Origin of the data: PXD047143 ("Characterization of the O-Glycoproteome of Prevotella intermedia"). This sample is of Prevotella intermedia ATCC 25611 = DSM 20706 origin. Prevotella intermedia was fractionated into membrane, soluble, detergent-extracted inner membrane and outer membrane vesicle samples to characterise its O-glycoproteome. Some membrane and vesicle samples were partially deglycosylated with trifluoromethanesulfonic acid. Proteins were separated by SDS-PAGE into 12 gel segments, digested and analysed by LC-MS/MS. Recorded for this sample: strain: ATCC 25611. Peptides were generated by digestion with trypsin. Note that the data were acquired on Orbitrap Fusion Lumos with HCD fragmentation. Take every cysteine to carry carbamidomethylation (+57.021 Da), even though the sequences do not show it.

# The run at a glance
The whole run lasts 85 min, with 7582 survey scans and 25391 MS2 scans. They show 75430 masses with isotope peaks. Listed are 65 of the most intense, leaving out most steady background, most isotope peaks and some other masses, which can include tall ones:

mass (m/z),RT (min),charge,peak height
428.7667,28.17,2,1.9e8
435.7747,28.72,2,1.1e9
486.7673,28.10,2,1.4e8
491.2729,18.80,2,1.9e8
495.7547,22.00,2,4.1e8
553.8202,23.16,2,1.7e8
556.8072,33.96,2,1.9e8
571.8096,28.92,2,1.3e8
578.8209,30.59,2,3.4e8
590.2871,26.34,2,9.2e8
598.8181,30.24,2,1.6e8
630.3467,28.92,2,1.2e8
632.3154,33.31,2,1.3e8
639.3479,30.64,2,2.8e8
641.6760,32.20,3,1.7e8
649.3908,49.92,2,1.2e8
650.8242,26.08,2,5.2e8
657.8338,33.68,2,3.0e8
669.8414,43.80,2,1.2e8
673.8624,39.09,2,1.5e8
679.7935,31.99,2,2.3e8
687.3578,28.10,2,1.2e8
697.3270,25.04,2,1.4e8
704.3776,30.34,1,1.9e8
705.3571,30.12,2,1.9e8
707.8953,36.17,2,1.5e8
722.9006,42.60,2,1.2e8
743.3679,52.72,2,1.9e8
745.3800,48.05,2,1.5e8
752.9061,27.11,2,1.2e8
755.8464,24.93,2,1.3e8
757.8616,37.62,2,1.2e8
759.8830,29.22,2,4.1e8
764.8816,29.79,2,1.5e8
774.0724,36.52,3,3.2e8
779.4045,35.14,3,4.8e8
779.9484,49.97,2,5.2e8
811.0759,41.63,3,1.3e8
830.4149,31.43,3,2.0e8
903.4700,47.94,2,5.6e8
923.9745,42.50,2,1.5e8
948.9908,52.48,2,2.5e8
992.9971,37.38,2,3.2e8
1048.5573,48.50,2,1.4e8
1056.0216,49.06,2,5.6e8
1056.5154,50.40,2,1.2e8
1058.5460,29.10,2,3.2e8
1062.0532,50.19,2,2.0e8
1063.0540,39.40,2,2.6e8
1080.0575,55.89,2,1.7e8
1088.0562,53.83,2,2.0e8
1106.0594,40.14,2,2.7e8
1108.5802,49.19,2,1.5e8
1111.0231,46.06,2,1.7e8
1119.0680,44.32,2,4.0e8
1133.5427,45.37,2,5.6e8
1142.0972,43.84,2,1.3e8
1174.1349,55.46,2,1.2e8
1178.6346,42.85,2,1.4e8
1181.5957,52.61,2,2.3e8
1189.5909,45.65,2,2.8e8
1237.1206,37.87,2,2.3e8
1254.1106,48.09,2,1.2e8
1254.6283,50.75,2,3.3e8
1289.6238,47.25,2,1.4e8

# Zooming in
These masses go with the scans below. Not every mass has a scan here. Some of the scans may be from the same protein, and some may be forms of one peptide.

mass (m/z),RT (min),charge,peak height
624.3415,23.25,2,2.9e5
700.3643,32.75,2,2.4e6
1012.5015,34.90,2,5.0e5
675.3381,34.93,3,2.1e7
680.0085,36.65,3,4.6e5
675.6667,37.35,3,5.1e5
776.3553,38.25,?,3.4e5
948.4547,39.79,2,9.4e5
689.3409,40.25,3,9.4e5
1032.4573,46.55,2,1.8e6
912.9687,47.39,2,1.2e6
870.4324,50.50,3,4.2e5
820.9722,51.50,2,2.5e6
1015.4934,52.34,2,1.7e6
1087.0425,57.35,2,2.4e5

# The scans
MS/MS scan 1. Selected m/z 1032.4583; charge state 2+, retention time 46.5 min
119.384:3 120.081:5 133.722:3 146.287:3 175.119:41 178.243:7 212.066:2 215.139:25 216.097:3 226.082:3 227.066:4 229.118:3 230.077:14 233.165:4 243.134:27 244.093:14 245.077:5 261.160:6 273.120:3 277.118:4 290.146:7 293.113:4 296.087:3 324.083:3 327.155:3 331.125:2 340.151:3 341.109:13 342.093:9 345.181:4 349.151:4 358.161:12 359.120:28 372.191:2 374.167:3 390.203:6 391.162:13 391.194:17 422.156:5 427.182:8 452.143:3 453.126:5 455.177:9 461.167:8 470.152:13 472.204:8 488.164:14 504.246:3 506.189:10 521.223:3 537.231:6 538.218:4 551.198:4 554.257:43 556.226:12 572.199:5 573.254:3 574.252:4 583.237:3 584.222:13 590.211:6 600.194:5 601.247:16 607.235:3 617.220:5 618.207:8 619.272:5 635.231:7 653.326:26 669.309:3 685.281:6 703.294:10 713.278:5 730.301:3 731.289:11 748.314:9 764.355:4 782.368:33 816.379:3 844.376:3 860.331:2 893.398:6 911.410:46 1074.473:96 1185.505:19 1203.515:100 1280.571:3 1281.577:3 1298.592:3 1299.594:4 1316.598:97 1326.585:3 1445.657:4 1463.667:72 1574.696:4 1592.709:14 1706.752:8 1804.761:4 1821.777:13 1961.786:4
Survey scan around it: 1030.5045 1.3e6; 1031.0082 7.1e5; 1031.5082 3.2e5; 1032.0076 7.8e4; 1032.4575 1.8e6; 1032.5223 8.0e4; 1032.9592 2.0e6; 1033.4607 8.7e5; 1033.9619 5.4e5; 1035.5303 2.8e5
Peak assignments:
mz,ion
175.12,y1 +R
290.15,y2 +D
391.19,y3 +T
554.26,y4 +Y
653.33,y5 +V
782.37,y6 +E
911.41,y7 +E
1074.47,y8 +Y
1203.52,y9 +E
1316.60,y10 +L
1463.67,y11 +F
1592.71,y12 +E
1706.75,y13 +N
1821.78,y14 +D
243.13,b2 +IE
358.16,b3 +D
472.20,b4 +N
601.25,b5 +E
748.31,b6 +F
273.12,y2-NH3
374.17,y3-NH3
537.23,y4-NH3
764.36,y6-H2O
893.40,y7-H2O
1185.51,y9-H2O
1298.59,y10-H2O
1445.66,y11-H2O
1574.70,y12-H2O
1804.76,y14-NH3
340.15,b3-H2O
455.18,b4-NH3
583.24,b5-H2O
584.22,b5-NH3
730.30,b6-H2O
731.29,b6-NH3
844.38,b7-NH3
215.14,a2
573.25,a5
216.10,int(NE-CO)
226.08,int(NE-H2O)
227.07,int(ED-H2O)
229.12,int(EV)
230.08,int(DN)
233.17,int(FL-CO)
244.09,int(NE)
245.08,int(ED)
261.16,int(FL)
277.12,int(EF)
293.11,int(EY)
341.11,int(EDN-H2O)
359.12,int(EDN)
372.19,int(EFL-H2O)
390.20,int(EFL)
391.16,int(NEF)
422.16,int(EYE)
488.16,int(EDNE)
504.25,int(NEFL)
506.19,int(DNEF)
521.22,int(YEEV)
551.20,int(EYEE)
120.08,imm. F
1299.59,y10-H2O iso1
Proposed peptide: IEDNEFLEYEEVYTDR
Chance of being right: 0.99

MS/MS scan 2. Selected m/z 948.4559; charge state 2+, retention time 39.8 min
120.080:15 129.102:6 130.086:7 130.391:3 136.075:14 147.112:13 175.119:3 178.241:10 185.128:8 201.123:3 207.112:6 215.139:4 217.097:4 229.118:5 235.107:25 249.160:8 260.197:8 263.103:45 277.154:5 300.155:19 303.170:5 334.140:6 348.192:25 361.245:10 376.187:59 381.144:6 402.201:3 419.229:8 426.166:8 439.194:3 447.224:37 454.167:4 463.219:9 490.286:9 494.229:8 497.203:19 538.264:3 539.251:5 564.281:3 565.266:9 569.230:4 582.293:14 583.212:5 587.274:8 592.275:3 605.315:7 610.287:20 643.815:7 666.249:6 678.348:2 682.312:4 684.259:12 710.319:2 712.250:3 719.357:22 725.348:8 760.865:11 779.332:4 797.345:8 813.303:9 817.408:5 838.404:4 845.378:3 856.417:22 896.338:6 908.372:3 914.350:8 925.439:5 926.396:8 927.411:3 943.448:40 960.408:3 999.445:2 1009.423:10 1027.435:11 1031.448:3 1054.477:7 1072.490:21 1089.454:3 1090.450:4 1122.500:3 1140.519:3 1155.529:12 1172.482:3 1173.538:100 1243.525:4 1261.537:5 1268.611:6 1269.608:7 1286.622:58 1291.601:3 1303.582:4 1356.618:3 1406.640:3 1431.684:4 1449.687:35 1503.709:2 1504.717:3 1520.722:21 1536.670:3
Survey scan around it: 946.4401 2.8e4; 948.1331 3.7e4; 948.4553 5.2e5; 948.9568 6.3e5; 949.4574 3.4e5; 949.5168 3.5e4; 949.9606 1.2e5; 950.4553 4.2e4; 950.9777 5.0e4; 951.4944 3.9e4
Peak assignments:
mz,ion
147.11,y1 +K
260.20,y2 +L
361.25,y3 +T
490.29,y4 +E
605.32,y5 +D
719.36,y6 +N
856.42,y7 +H
943.45,y8 +S
1072.49,y9 +E
1173.54,y10 +T
587.27,y10(2+)
1286.62,y11 +I
643.82,y11(2+)
1449.69,y12 +Y
725.35,y12(2+)
1520.72,y13 +A
760.87,y13(2+)
817.41,y14(2+) +I
263.10,b2 +FD
376.19,b3 +I
447.22,b4 +A
610.29,b5 +Y
1291.60,b11
129.10,y1-H2O
130.09,y1-NH3
838.40,y7-H2O
925.44,y8-H2O
463.22,y8-H2O(2+)
1054.48,y9-H2O
1155.53,y10-H2O
1268.61,y11-H2O
1431.68,y12-H2O
1503.71,y13-NH3
592.28,b5-H2O
235.11,a2
348.19,a3
419.23,a4
582.29,a5
185.13,int(IA)
201.12,int(DI-CO)
215.14,int(IT)
229.12,int(DI)
249.16,int(YI-CO)
277.15,int(YI)
300.16,int(DIA)
454.17,int(SHND)
120.08,imm. F
136.08,imm. Y
1269.61,y11-H2O iso1
1504.72,y13-NH3 iso1
Proposed peptide: FDIAYITESHNDETLK
Chance of being right: 0.99

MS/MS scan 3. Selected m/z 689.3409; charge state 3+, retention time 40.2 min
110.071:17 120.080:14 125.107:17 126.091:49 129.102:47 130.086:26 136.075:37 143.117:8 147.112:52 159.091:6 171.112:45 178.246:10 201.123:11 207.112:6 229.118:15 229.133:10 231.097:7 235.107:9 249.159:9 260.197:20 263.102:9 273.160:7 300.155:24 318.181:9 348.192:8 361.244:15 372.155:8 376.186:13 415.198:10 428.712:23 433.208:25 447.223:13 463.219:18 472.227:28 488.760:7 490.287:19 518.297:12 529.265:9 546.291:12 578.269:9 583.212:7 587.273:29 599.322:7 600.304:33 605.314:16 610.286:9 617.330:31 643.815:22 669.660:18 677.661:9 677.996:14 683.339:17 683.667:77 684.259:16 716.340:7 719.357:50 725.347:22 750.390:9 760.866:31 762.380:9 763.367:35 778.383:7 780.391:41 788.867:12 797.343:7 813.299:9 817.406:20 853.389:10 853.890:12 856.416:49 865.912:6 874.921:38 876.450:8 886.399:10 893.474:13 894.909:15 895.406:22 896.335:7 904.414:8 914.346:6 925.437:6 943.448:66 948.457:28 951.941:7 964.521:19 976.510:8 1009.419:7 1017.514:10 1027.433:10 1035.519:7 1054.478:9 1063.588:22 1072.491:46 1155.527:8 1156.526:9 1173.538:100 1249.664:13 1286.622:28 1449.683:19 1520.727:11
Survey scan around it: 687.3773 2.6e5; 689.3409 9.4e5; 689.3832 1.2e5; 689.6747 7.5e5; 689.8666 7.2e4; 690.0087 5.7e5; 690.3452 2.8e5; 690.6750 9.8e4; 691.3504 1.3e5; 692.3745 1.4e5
Relative to scan 2, the neutral mass is about 170.10 Da heavier. Recurring here: scan 2's y10(2+), y11, y11(2+), y12, y12(2+), y13, y13(2+) and y14(2+). Moved by the same mass: scan 2's b2 to 433.21 (b3 here), b3 to 546.29 (b4 here), b4 to 617.33 (b5 here), b5 to 780.39 (b6 here).
Peak assignments:
mz,ion
147.11,y1 +K
260.20,y2 +L
361.24,y3 +T
490.29,y4 +E
605.31,y5 +D
719.36,y6 +N
856.42,y7 +H
428.71,y7(2+)
943.45,y8 +S
472.23,y8(2+)
1072.49,y9 +E
1173.54,y10 +T
587.27,y10(2+)
1286.62,y11 +I
643.82,y11(2+)
1449.68,y12 +Y
725.35,y12(2+)
1520.73,y13 +A
760.87,y13(2+)
817.41,y14(2+) +I
874.92,y15(2+) +D
948.46,y16(2+) +F
171.11,b1 +[+42.0106]-K
318.18,b2 +F
433.21,b3 +D
546.29,b4 +I
617.33,b5 +A
780.39,b6 +Y
893.47,b7 +I
788.87,b13(2+)
853.39,b14(2+) +E
129.10,y1-H2O
130.09,y1-NH3
925.44,y8-H2O
463.22,y8-H2O(2+)
1054.48,y9-H2O
1155.53,y10-H2O
578.27,y10-H2O(2+)
716.34,y12-H2O(2+)
865.91,y15-H2O(2+)
415.20,b3-H2O
529.27,b4-NH3
599.32,b5-H2O
600.30,b5-NH3
762.38,b6-H2O
763.37,b6-NH3
876.45,b7-NH3
976.51,b8-H2O
488.76,b8-H2O(2+)
894.91,b15-H2O(2+)
895.41,b15-NH3(2+)
951.94,b16-NH3(2+)
143.12,a1
518.30,a4
683.34,precursor-H2O(3+)
683.67,precursor-NH3(3+)
201.12,int(DI-CO)
207.11,int(AY-CO)
229.12,int(DI)
231.10,int(TE)
235.11,int(AY)
263.10,int(FD)
300.16,int(DIA)
348.19,int(IAY)
376.19,int(FDI)
447.22,int(FDIA)
110.07,imm. H
120.08,imm. F
136.08,imm. Y
853.89,b14(2+) iso1
1156.53,y10-H2O iso1
Proposed peptide: [+42.0106]-KFDIAYITESHNDETLK
Chance of being right: 0.90

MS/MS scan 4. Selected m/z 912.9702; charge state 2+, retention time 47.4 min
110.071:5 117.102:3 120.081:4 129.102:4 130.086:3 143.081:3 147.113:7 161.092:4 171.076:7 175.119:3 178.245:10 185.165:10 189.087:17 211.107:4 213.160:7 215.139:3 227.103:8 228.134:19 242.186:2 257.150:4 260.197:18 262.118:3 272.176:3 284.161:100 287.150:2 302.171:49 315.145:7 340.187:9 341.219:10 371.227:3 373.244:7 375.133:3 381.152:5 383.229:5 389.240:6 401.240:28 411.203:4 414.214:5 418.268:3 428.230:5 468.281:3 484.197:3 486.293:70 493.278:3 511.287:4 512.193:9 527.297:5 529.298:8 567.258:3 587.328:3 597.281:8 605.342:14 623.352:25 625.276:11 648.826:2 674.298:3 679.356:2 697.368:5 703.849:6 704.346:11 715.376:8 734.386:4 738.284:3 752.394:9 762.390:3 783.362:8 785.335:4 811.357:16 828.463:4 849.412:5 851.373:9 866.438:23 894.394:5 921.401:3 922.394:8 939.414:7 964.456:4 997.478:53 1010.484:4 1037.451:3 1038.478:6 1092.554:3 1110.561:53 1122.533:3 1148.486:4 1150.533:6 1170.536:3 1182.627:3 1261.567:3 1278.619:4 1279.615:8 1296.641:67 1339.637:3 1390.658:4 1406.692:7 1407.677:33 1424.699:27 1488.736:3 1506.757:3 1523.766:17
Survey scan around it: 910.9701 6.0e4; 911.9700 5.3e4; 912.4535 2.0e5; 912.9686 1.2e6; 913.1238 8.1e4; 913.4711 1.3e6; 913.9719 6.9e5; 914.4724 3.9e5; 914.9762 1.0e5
Peak assignments:
mz,ion
147.11,y1 +K
260.20,y2 +L
389.24,y3 +E
486.29,y4 +P
623.35,y5 +H
752.39,y6 +E
866.44,y7 +N
997.48,y8 +M
1110.56,y9 +L
1296.64,y10 +W
648.83,y10(2+)
1424.70,y11 +Q
1523.77,y12 +V
762.39,y12(2+)
189.09,b2 +ST
302.17,b3 +I
401.24,b4 +V
529.30,b5 +Q
715.38,b6 +W
828.46,b7 +L
1339.64,b11
129.10,y1-H2O
130.09,y1-NH3
242.19,y2-H2O
371.23,y3-H2O
468.28,y4-H2O
605.34,y5-H2O
734.39,y6-H2O
849.41,y7-NH3
1092.55,y9-H2O
1279.62,y10-NH3
1406.69,y11-H2O
1407.68,y11-NH3
703.85,y11-H2O(2+)
704.35,y11-NH3(2+)
171.08,b2-H2O
284.16,b3-H2O
383.23,b4-H2O
511.29,b5-H2O
697.37,b6-H2O
161.09,a2
373.24,a4
185.17,int(IV-CO)
213.16,int(IV)
215.14,int(TI)
227.10,int(PE)
228.13,int(VQ)
287.15,int(QW-CO)
315.15,int(QW)
340.19,int(PEL)
341.22,int(IVQ)
375.13,int(MNE)
381.15,int(NEH)
414.21,int(VQW)
428.23,int(QWL)
512.19,int(MNEH)
527.30,int(IVQW)
110.07,imm. H
Proposed peptide: STIVQWLMNEHPELK
Chance of being right: 0.99

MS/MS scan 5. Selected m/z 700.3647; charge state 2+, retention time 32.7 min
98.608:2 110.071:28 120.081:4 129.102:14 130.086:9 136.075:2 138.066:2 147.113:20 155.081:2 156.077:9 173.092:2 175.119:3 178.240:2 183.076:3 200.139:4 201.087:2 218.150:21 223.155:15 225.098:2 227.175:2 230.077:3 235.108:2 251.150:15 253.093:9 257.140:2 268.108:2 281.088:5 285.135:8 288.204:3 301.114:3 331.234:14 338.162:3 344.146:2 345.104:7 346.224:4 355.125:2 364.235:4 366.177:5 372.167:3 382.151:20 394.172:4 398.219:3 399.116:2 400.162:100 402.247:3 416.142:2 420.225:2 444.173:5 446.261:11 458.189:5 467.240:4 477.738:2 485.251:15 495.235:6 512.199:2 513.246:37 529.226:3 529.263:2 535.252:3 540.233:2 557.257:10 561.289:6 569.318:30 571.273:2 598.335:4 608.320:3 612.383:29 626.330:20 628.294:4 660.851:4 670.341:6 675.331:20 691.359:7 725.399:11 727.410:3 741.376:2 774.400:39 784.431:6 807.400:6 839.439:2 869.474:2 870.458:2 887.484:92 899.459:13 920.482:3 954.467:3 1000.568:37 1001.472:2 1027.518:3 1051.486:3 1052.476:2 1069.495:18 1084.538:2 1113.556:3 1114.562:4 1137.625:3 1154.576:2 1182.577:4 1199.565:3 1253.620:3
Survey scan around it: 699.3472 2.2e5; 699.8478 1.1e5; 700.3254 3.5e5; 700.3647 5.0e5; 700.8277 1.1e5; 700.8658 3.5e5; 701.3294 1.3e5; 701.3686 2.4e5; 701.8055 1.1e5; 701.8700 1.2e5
Peak assignments:
mz,ion
147.11,y1 +K
218.15,y2 +A
331.23,y3 +L
446.26,y4 +D
561.29,y5 +D
675.33,y6 +N
774.40,y7 +V
887.48,y8 +I
1000.57,y9 +I
1137.63,y10 +H
569.32,y10(2+)
400.16,b3 +FDH
513.25,b4 +I
626.33,b5 +I
725.40,b6 +V
839.44,b7 +N
420.23,b7(2+)
954.47,b8 +D
477.74,b8(2+)
1069.50,b9 +D
535.25,b9(2+)
1182.58,b10 +L
1253.62,b11 +A
129.10,y1-H2O
130.09,y1-NH3
200.14,y2-H2O
869.47,y8-H2O
870.46,y8-NH3
382.15,b3-H2O
495.24,b4-H2O
608.32,b5-H2O
1051.49,b9-H2O
1052.48,b9-NH3
235.11,a2
372.17,a3
485.25,a4
598.34,a5
691.36,precursor-H2O(2+)
223.16,int(HI-CO)
225.10,int(DH-CO)
227.18,int(II)
230.08,int(ND)
251.15,int(HI)
253.09,int(DH)
344.15,int(DDL)
345.10,int(NDD)
364.24,int(HII)
366.18,int(DHI)
444.17,int(VNDD)
458.19,int(NDDL)
110.07,imm. H
120.08,imm. F
Proposed peptide: FDHIIVNDDLAK
Chance of being right: 0.99

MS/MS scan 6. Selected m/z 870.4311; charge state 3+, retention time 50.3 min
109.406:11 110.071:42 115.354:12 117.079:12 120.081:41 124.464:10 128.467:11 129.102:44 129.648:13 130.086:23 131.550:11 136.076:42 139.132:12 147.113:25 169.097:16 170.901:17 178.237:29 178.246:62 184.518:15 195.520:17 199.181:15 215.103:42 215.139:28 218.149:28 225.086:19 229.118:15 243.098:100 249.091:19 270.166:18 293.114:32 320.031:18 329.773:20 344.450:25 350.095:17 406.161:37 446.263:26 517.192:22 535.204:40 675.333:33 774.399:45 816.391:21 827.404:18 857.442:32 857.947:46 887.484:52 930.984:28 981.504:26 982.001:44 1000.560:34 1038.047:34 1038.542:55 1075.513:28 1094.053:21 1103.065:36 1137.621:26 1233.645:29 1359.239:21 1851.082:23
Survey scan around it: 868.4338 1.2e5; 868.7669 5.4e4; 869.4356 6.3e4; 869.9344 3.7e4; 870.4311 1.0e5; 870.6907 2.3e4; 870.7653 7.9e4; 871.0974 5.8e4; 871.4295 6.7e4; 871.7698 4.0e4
Against scan 5, this peptide measures about 1209.56 Da heavier. The peaks in common include that scan's y1, y2, y4, y6, y7, y8, y9 and y10.
Peak assignments:
mz,ion
147.11,y1 +K
218.15,y2 +A
446.26,y4 +DL
675.33,y6 +ND
774.40,y7 +V
887.48,y8 +I
1000.56,y9 +I
1137.62,y10 +H
857.44,y15(2+)
930.98,y16(2+) +F
981.50,y17(2+) +T
1038.05,y18(2+) +L
243.10,b2 +[+42.0106]-AE
406.16,b3 +Y
535.20,b4 +E
129.10,y1-H2O
130.09,y1-NH3
1094.05,y19-NH3(2+)
225.09,b2-H2O
517.19,b4-H2O
215.10,a2
215.14,int(LT)
229.12,int(DL)
293.11,int(EY)
110.07,imm. H
120.08,imm. F
136.08,imm. Y
857.95,y15(2+) iso1
982.00,y17(2+) iso1
1038.54,y18(2+) iso1
Proposed peptide: [+42.0106]-AEYELTFADKFDHIIVNDDLAK
Chance of being right: 0.85

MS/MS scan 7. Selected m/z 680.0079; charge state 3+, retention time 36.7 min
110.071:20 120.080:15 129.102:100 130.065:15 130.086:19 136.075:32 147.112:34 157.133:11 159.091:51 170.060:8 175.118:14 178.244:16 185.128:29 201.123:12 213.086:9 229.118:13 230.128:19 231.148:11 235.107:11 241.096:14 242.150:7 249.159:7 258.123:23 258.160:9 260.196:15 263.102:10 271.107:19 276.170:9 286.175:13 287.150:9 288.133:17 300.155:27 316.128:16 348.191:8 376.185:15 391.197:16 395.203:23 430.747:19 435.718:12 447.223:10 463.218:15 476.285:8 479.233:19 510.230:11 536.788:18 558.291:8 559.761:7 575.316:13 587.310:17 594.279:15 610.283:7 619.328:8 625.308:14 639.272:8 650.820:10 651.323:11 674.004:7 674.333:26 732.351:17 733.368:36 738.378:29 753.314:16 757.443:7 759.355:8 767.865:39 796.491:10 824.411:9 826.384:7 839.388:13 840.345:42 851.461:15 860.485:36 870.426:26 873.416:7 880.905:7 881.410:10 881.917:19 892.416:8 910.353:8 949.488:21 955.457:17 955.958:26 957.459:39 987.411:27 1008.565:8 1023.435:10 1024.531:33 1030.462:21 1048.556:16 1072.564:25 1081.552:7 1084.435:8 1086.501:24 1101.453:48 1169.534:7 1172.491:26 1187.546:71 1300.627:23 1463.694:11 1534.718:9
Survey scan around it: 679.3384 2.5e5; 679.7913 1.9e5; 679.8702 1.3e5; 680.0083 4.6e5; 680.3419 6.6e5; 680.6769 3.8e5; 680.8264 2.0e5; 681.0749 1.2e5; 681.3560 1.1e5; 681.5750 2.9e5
Against scan 3, this peptide measures about 28.00 Da lighter. The peaks in common include scan 3's y1 and y2. Shifted by that mass, divided by the ion's charge: scan 3's b14(2+) to 839.39.
Peak assignments:
mz,ion
147.11,y1 +K
260.20,y2 +L
619.33,y5 +DE[+14.0157]T
733.37,y6 +N
870.43,y7 +H
435.72,y7(2+)
957.46,y8 +S
479.23,y8(2+)
1086.50,y9 +E
1187.55,y10 +T
594.28,y10(2+)
1300.63,y11 +I
650.82,y11(2+)
1463.69,y12 +Y
732.35,y12(2+)
824.41,y14(2+) +IA
881.92,y15(2+) +D
955.46,y16(2+) +F
276.17,b2 +KF
391.20,b3 +D
575.32,b5 +IA
738.38,b6 +Y
851.46,b7 +I
1081.55,b9 +TE
1534.72,b13
767.87,b13(2+)
839.39,b14(2+) +E[+14.0157]
129.10,y1-H2O
130.09,y1-NH3
1169.53,y10-H2O
873.42,y15-NH3(2+)
258.16,b2-H2O
558.29,b5-NH3
880.91,b15-H2O(2+)
674.00,precursor-H2O(3+)
674.33,precursor-NH3(3+)
157.13,int(IA-CO)
185.13,int(IA)
201.12,int(DI-CO)
229.12,int(DI)
235.11,int(AY)
263.10,int(FD)
300.16,int(DIA)
348.19,int(IAY)
376.19,int(FDI)
447.22,int(FDIA)
463.22,int(DIAY)
110.07,imm. H
120.08,imm. F
136.08,imm. Y
651.32,y11(2+) iso1
881.41,b15-H2O(2+) iso1
955.96,y16(2+) iso1
Proposed peptide: KFDIAYITESHNDE[+14.0157]TLK
Chance of being right: 0.70
Other candidates: KFDIAYITESHND[+14.0157]ETLK - 0.20
Same sequence; the site is what is uncertain.

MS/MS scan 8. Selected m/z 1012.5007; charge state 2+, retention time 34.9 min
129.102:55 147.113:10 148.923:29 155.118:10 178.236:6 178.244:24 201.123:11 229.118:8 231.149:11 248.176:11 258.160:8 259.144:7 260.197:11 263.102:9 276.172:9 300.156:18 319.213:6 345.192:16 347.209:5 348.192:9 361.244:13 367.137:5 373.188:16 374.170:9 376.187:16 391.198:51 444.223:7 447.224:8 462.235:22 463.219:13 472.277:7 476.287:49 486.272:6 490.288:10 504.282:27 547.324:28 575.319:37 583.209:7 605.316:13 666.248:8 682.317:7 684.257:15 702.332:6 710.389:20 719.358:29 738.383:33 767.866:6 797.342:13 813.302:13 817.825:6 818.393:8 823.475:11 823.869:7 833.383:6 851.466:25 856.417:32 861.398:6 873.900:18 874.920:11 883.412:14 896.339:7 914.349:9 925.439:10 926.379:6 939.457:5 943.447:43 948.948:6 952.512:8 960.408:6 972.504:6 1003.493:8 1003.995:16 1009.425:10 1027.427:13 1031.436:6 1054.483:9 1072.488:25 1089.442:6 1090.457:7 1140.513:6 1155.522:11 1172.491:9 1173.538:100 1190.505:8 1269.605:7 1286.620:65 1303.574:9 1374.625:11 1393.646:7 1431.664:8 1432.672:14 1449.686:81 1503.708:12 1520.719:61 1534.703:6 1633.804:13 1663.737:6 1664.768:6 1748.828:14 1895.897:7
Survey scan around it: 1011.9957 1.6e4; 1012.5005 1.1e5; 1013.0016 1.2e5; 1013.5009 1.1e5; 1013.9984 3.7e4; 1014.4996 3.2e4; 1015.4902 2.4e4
Compared with scan 3, the neutral mass is about 42.01 Da lighter. Shared peaks include scan 3's y7, y8, y9, y10, y11, y12, y13 and y15(2+). Moved by the same mass: that scan's b2 to 276.17, b3 to 391.20, b4 to 504.28, b5 to 575.32, b6 to 738.38.
Peak assignments:
mz,ion
147.11,y1 +K
260.20,y2 +L
361.24,y3 +T
490.29,y4 +E
605.32,y5 +D
719.36,y6 +N
856.42,y7 +H
943.45,y8 +S
1072.49,y9 +E
1173.54,y10 +T
1286.62,y11 +I
1449.69,y12 +Y
1520.72,y13 +A
1633.80,y14 +I
1748.83,y15 +D
874.92,y15(2+)
1895.90,y16 +F
276.17,b2 +KF
391.20,b3 +D
504.28,b4 +I
575.32,b5 +A
738.38,b6 +Y
851.47,b7 +I
952.51,b8 +T
1534.70,b13
767.87,b13(2+)
939.46,b16(2+) +ETL
129.10,y1-H2O
472.28,y4-H2O
702.33,y6-NH3
925.44,y8-H2O
463.22,y8-H2O(2+)
1054.48,y9-H2O
1155.52,y10-H2O
1269.61,y11-NH3
1431.66,y12-H2O
1432.67,y12-NH3
1503.71,y13-NH3
258.16,b2-H2O
259.14,b2-NH3
373.19,b3-H2O
374.17,b3-NH3
486.27,b4-H2O
823.87,b14-NH3(2+)
873.90,b15-H2O(2+)
248.18,a2
476.29,a4
547.32,a5
710.39,a6
823.48,a7
1003.49,precursor-H2O(2+)
1004.00,precursor-NH3(2+)
201.12,int(DI-CO)
229.12,int(DI)
263.10,int(FD)
300.16,int(DIA)
348.19,int(IAY)
367.14,int(HND)
376.19,int(FDI)
447.22,int(FDIA)
Proposed peptide: KFDIAYITESHNDETLK
Chance of being right: 0.99

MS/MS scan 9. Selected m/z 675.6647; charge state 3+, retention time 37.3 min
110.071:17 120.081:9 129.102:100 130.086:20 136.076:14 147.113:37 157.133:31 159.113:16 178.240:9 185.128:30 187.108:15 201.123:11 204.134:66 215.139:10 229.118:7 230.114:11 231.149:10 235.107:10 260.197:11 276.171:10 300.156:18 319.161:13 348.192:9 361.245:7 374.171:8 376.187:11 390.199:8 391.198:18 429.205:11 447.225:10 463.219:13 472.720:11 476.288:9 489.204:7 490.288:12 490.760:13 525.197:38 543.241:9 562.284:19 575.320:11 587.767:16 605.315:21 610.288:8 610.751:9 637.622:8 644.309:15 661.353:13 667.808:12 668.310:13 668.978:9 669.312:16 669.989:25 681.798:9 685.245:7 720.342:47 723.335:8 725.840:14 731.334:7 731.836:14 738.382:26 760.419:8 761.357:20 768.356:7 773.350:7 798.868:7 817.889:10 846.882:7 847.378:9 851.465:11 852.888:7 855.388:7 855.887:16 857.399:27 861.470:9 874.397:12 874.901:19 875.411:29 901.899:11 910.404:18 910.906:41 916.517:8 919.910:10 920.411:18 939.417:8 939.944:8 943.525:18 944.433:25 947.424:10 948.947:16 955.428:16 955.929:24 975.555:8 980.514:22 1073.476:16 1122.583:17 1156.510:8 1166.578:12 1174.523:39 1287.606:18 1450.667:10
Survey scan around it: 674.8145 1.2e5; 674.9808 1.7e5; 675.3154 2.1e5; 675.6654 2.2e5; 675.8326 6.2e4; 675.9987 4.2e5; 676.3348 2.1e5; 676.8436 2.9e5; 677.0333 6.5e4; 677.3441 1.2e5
Against scan 8, the neutral mass is about 0.99 Da heavier. The peaks in common include that scan's b5, b6, b7, y1, y2, y3, y4 and y5. Moved by the same mass, divided by the ion's charge: scan 8's b13(2+) to 768.36, b16(2+) to 939.94, y6 to 720.34, y7 to 857.40, y8 to 944.43.
Peak assignments:
mz,ion
147.11,y1 +K
260.20,y2 +L
361.25,y3 +T
490.29,y4 +E
605.32,y5 +D
720.34,y6 +N[+0.9840]
857.40,y7 +H
429.21,y7(2+)
944.43,y8 +S
472.72,y8(2+)
1073.48,y9 +E
1174.52,y10 +T
587.77,y10(2+)
1287.61,y11 +I
644.31,y11(2+)
1450.67,y12 +Y
725.84,y12(2+)
761.36,y13(2+) +A
875.41,y15(2+) +DI
948.95,y16(2+) +F
276.17,b2 +KF
391.20,b3 +D
575.32,b5 +IA
738.38,b6 +Y
851.47,b7 +I
768.36,b13(2+)
939.94,b16(2+) +ETL
129.10,y1-H2O
130.09,y1-NH3
1156.51,y10-H2O
374.17,b3-NH3
874.40,b15-H2O(2+)
669.99,precursor-NH3(3+)
157.13,int(IA-CO)
185.13,int(IA)
201.12,int(DI-CO)
215.14,int(IT)
229.12,int(DI)
235.11,int(AY)
300.16,int(DIA)
348.19,int(IAY)
376.19,int(FDI)
447.23,int(FDIA)
463.22,int(DIAY)
110.07,imm. H
120.08,imm. F
136.08,imm. Y
874.90,b15-H2O(2+) iso1
Proposed peptide: KFDIAYITESHN[+0.9840]DETLK
Chance of being right: 0.99

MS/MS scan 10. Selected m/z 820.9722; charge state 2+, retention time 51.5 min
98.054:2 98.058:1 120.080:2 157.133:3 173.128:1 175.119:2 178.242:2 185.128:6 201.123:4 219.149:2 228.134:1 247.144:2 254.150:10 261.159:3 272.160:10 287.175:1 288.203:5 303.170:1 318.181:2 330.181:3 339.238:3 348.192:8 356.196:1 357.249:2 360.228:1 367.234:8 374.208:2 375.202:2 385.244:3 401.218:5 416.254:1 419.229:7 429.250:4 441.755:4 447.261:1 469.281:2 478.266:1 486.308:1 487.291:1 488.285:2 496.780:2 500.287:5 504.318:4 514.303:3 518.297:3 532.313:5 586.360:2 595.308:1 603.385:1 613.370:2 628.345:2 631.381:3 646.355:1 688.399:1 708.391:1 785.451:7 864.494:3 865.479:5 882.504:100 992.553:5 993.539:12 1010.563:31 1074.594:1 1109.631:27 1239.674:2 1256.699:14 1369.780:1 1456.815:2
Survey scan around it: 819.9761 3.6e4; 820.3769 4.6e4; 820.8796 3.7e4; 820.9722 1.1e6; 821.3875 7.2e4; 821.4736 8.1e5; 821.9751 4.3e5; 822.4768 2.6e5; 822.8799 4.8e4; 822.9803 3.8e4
Peak assignments:
mz,ion
175.12,y1 +R
288.20,y2 +L
488.29,y4 +AE
688.40,y6 +SI
785.45,y7 +P
882.50,y8 +P
441.76,y8(2+)
1010.56,y9 +Q
1109.63,y10 +V
1256.70,y11 +F
1369.78,y12 +L
1456.82,y13 +S
185.13,b2 +AL
272.16,b3 +S
385.24,b4 +L
532.31,b5 +F
631.38,b6 +V
864.49,y8-H2O
865.48,y8-NH3
992.55,y9-H2O
993.54,y9-NH3
496.78,y9-H2O(2+)
1239.67,y11-NH3
254.15,b3-H2O
367.23,b4-H2O
514.30,b5-H2O
613.37,b6-H2O
157.13,a2
357.25,a4
504.32,a5
603.39,a6
173.13,int(LS-CO)
201.12,int(LS)
219.15,int(FV-CO)
228.13,int(VQ)
247.14,int(FV)
261.16,int(LF)
330.18,int(SLF-H2O)
348.19,int(SLF)
360.23,int(LFV)
375.20,int(FVQ)
447.26,int(SLFV)
595.31,int(PPSIAE)
120.08,imm. F
Proposed peptide: ALSLFVQPPSIAELR
Chance of being right: 0.99

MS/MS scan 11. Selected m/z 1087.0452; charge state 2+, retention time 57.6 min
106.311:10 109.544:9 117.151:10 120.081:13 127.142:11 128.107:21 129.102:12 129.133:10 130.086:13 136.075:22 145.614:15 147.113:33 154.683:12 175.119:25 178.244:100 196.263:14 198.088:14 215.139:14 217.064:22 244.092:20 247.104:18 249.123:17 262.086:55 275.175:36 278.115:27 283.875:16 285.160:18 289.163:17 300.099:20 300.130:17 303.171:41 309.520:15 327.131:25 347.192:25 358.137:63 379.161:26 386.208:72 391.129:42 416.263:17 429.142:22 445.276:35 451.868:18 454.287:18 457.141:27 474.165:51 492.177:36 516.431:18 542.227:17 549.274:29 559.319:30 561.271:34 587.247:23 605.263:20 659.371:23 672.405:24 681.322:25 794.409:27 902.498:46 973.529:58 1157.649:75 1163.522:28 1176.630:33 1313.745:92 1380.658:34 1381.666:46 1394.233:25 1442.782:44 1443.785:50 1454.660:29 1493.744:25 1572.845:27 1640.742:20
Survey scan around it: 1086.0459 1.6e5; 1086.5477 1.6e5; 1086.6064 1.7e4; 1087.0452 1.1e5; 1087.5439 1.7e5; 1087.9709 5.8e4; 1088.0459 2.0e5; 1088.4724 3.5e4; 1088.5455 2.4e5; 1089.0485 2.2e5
Peak assignments: none made
Proposed peptide: unidentified

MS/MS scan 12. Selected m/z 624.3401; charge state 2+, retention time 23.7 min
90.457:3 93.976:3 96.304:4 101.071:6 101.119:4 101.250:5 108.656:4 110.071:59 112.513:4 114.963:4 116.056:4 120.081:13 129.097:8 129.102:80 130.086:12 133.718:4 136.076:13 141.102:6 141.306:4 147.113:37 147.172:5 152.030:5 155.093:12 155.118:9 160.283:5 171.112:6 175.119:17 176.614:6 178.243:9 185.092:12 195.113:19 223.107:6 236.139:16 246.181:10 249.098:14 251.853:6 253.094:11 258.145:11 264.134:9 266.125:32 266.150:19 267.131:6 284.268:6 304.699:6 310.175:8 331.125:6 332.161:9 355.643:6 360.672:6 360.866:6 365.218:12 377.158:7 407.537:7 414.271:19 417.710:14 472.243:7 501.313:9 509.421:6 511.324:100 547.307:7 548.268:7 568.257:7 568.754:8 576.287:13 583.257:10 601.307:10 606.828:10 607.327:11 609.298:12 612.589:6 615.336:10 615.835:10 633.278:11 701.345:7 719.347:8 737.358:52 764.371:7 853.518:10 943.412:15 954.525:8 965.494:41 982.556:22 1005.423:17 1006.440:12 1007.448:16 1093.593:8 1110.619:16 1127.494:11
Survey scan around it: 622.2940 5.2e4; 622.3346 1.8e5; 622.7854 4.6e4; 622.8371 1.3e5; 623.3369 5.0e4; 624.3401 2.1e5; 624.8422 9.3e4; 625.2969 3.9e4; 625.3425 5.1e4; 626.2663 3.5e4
Peak assignments:
mz,ion
147.11,y1 +K
246.18,y2 +V
414.27,y4 +PA
511.32,y5 +P
853.52,y8 +TLQ
982.56,y9 +E
1110.62,y10 +Q
266.13,b2 +HQ
609.30,b5 +ETL
737.36,b6 +Q
417.71,b7(2+) +P
129.10,y1-H2O
130.09,y1-NH3
1093.59,y10-NH3
249.10,b2-NH3
377.16,b3-H2O
719.35,b6-H2O
360.67,b6-NH3(2+)
615.34,precursor-H2O(2+)
171.11,int(AV)
195.11,int(PP)
266.15,int(PPA)
365.22,int(PPAV)
472.24,int(QETL)
101.07,imm. Q
110.07,imm. H
615.84,precursor-H2O(2+) iso1
Proposed peptide: HQETLQPPAVK
Chance of being right: 0.99

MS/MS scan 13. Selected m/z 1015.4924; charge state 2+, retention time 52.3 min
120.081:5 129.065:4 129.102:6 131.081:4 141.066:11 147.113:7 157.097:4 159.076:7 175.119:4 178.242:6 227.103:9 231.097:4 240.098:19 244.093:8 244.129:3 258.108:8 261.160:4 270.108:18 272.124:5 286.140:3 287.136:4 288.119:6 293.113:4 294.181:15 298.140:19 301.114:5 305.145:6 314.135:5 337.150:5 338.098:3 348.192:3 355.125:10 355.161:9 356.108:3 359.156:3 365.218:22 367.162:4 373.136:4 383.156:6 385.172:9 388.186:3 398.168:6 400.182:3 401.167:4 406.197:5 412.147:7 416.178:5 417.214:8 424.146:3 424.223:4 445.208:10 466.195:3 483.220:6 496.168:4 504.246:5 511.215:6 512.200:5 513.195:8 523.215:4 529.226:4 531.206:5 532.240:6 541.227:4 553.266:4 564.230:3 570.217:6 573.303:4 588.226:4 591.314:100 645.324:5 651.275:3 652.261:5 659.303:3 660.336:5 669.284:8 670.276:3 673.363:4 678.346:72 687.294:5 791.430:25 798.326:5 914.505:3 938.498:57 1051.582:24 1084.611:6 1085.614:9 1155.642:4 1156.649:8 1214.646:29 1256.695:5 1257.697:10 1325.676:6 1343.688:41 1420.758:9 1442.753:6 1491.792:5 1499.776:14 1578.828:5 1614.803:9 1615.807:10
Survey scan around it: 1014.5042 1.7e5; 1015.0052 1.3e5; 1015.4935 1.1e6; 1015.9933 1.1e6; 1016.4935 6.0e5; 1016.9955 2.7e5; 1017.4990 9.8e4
Peak assignments:
mz,ion
147.11,y1 +K
294.18,y2 +F
365.22,y3 +A
591.31,y5 +PE
678.35,y6 +S
791.43,y7 +L
938.50,y8 +F
1051.58,y9 +I
1214.65,y10 +Y
1343.69,y11 +E
1442.75,y12 +V
1499.78,y13 +G
1614.80,y14 +D
159.08,b2 +GT
288.12,b3 +E
416.18,b4 +Q
531.21,b5 +D
588.23,b6 +G
687.29,b7 +V
129.10,y1-H2O
348.19,y3-NH3
573.30,y5-H2O
660.34,y6-H2O
1325.68,y11-H2O
141.07,b2-H2O
270.11,b3-H2O
398.17,b4-H2O
513.20,b5-H2O
570.22,b6-H2O
669.28,b7-H2O
798.33,b8-H2O
131.08,a2
659.30,a7
157.10,int(GV)
227.10,int(PE)
231.10,int(TE)
240.10,int(EQ-H2O)
244.09,int(QD)
258.11,int(EQ)
261.16,int(IF)
272.12,int(DGV)
286.14,int(GVE)
293.11,int(EY)
298.14,int(PEA)
301.11,int(QDG)
314.14,int(SPE)
355.13,int(EQD-H2O)
359.16,int(TEQ)
373.14,int(EQD)
385.17,int(SPEA)
388.19,int(EYI-H2O)
400.18,int(QDGV)
401.17,int(DGVE)
406.20,int(EYI)
424.22,int(YIF)
445.21,int(PEAF)
553.27,int(EYIF)
120.08,imm. F
1615.81,y14 iso1
Proposed peptide: GTEQDGVEYIFLSPEAFK
Chance of being right: 0.99

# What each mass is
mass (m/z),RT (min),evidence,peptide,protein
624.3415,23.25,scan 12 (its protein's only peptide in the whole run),HQETLQPPAVK,fmt (rests on one peptide)
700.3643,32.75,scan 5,FDHIIVNDDLAK,gmk
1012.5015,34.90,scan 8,KFDIAYITESHNDETLK,Acyl-[acyl-carrier-protein] thioesterase (A0A2A6EC93)
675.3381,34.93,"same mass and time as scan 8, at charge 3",KFDIAYITESHNDETLK,Acyl-[acyl-carrier-protein] thioesterase (A0A2A6EC93)
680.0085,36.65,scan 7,KFDIAYITESHNDE[+14.0157]TLK (site uncertain),Acyl-[acyl-carrier-protein] thioesterase (A0A2A6EC93)
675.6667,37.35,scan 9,KFDIAYITESHN[+0.9840]DETLK,Acyl-[acyl-carrier-protein] thioesterase (A0A2A6EC93)
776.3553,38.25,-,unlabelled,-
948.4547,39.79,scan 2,FDIAYITESHNDETLK,Acyl-[acyl-carrier-protein] thioesterase (A0A2A6EC93)
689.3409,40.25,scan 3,[+42.0106]-KFDIAYITESHNDETLK,Acyl-[acyl-carrier-protein] thioesterase (A0A2A6EC93)
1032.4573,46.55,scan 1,IEDNEFLEYEEVYTDR,gmk
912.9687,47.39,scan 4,STIVQWLMNEHPELK,gmk
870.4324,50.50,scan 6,[+42.0106]-AEYELTFADKFDHIIVNDDLAK,gmk
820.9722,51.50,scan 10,ALSLFVQPPSIAELR,gmk
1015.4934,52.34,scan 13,GTEQDGVEYIFLSPEAFK,gmk
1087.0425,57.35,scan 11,unlabelled,-

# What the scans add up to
- Scans 1, 4, 5, 6, 10 and 13: 6 peptides of Guanylate kinase (gmk, A0A2M8TNA7). These scans cover residues 17-31, 45-62, 65-80, 119-133 and 154-175 of its 190 residues.
- Scans 2, 3, 7, 8 and 9: 2 peptides of Acyl-[acyl-carrier-protein] thioesterase (CLI71_11950, A0A2A6EC93). These scans cover residues 218-234 of its 271 residues.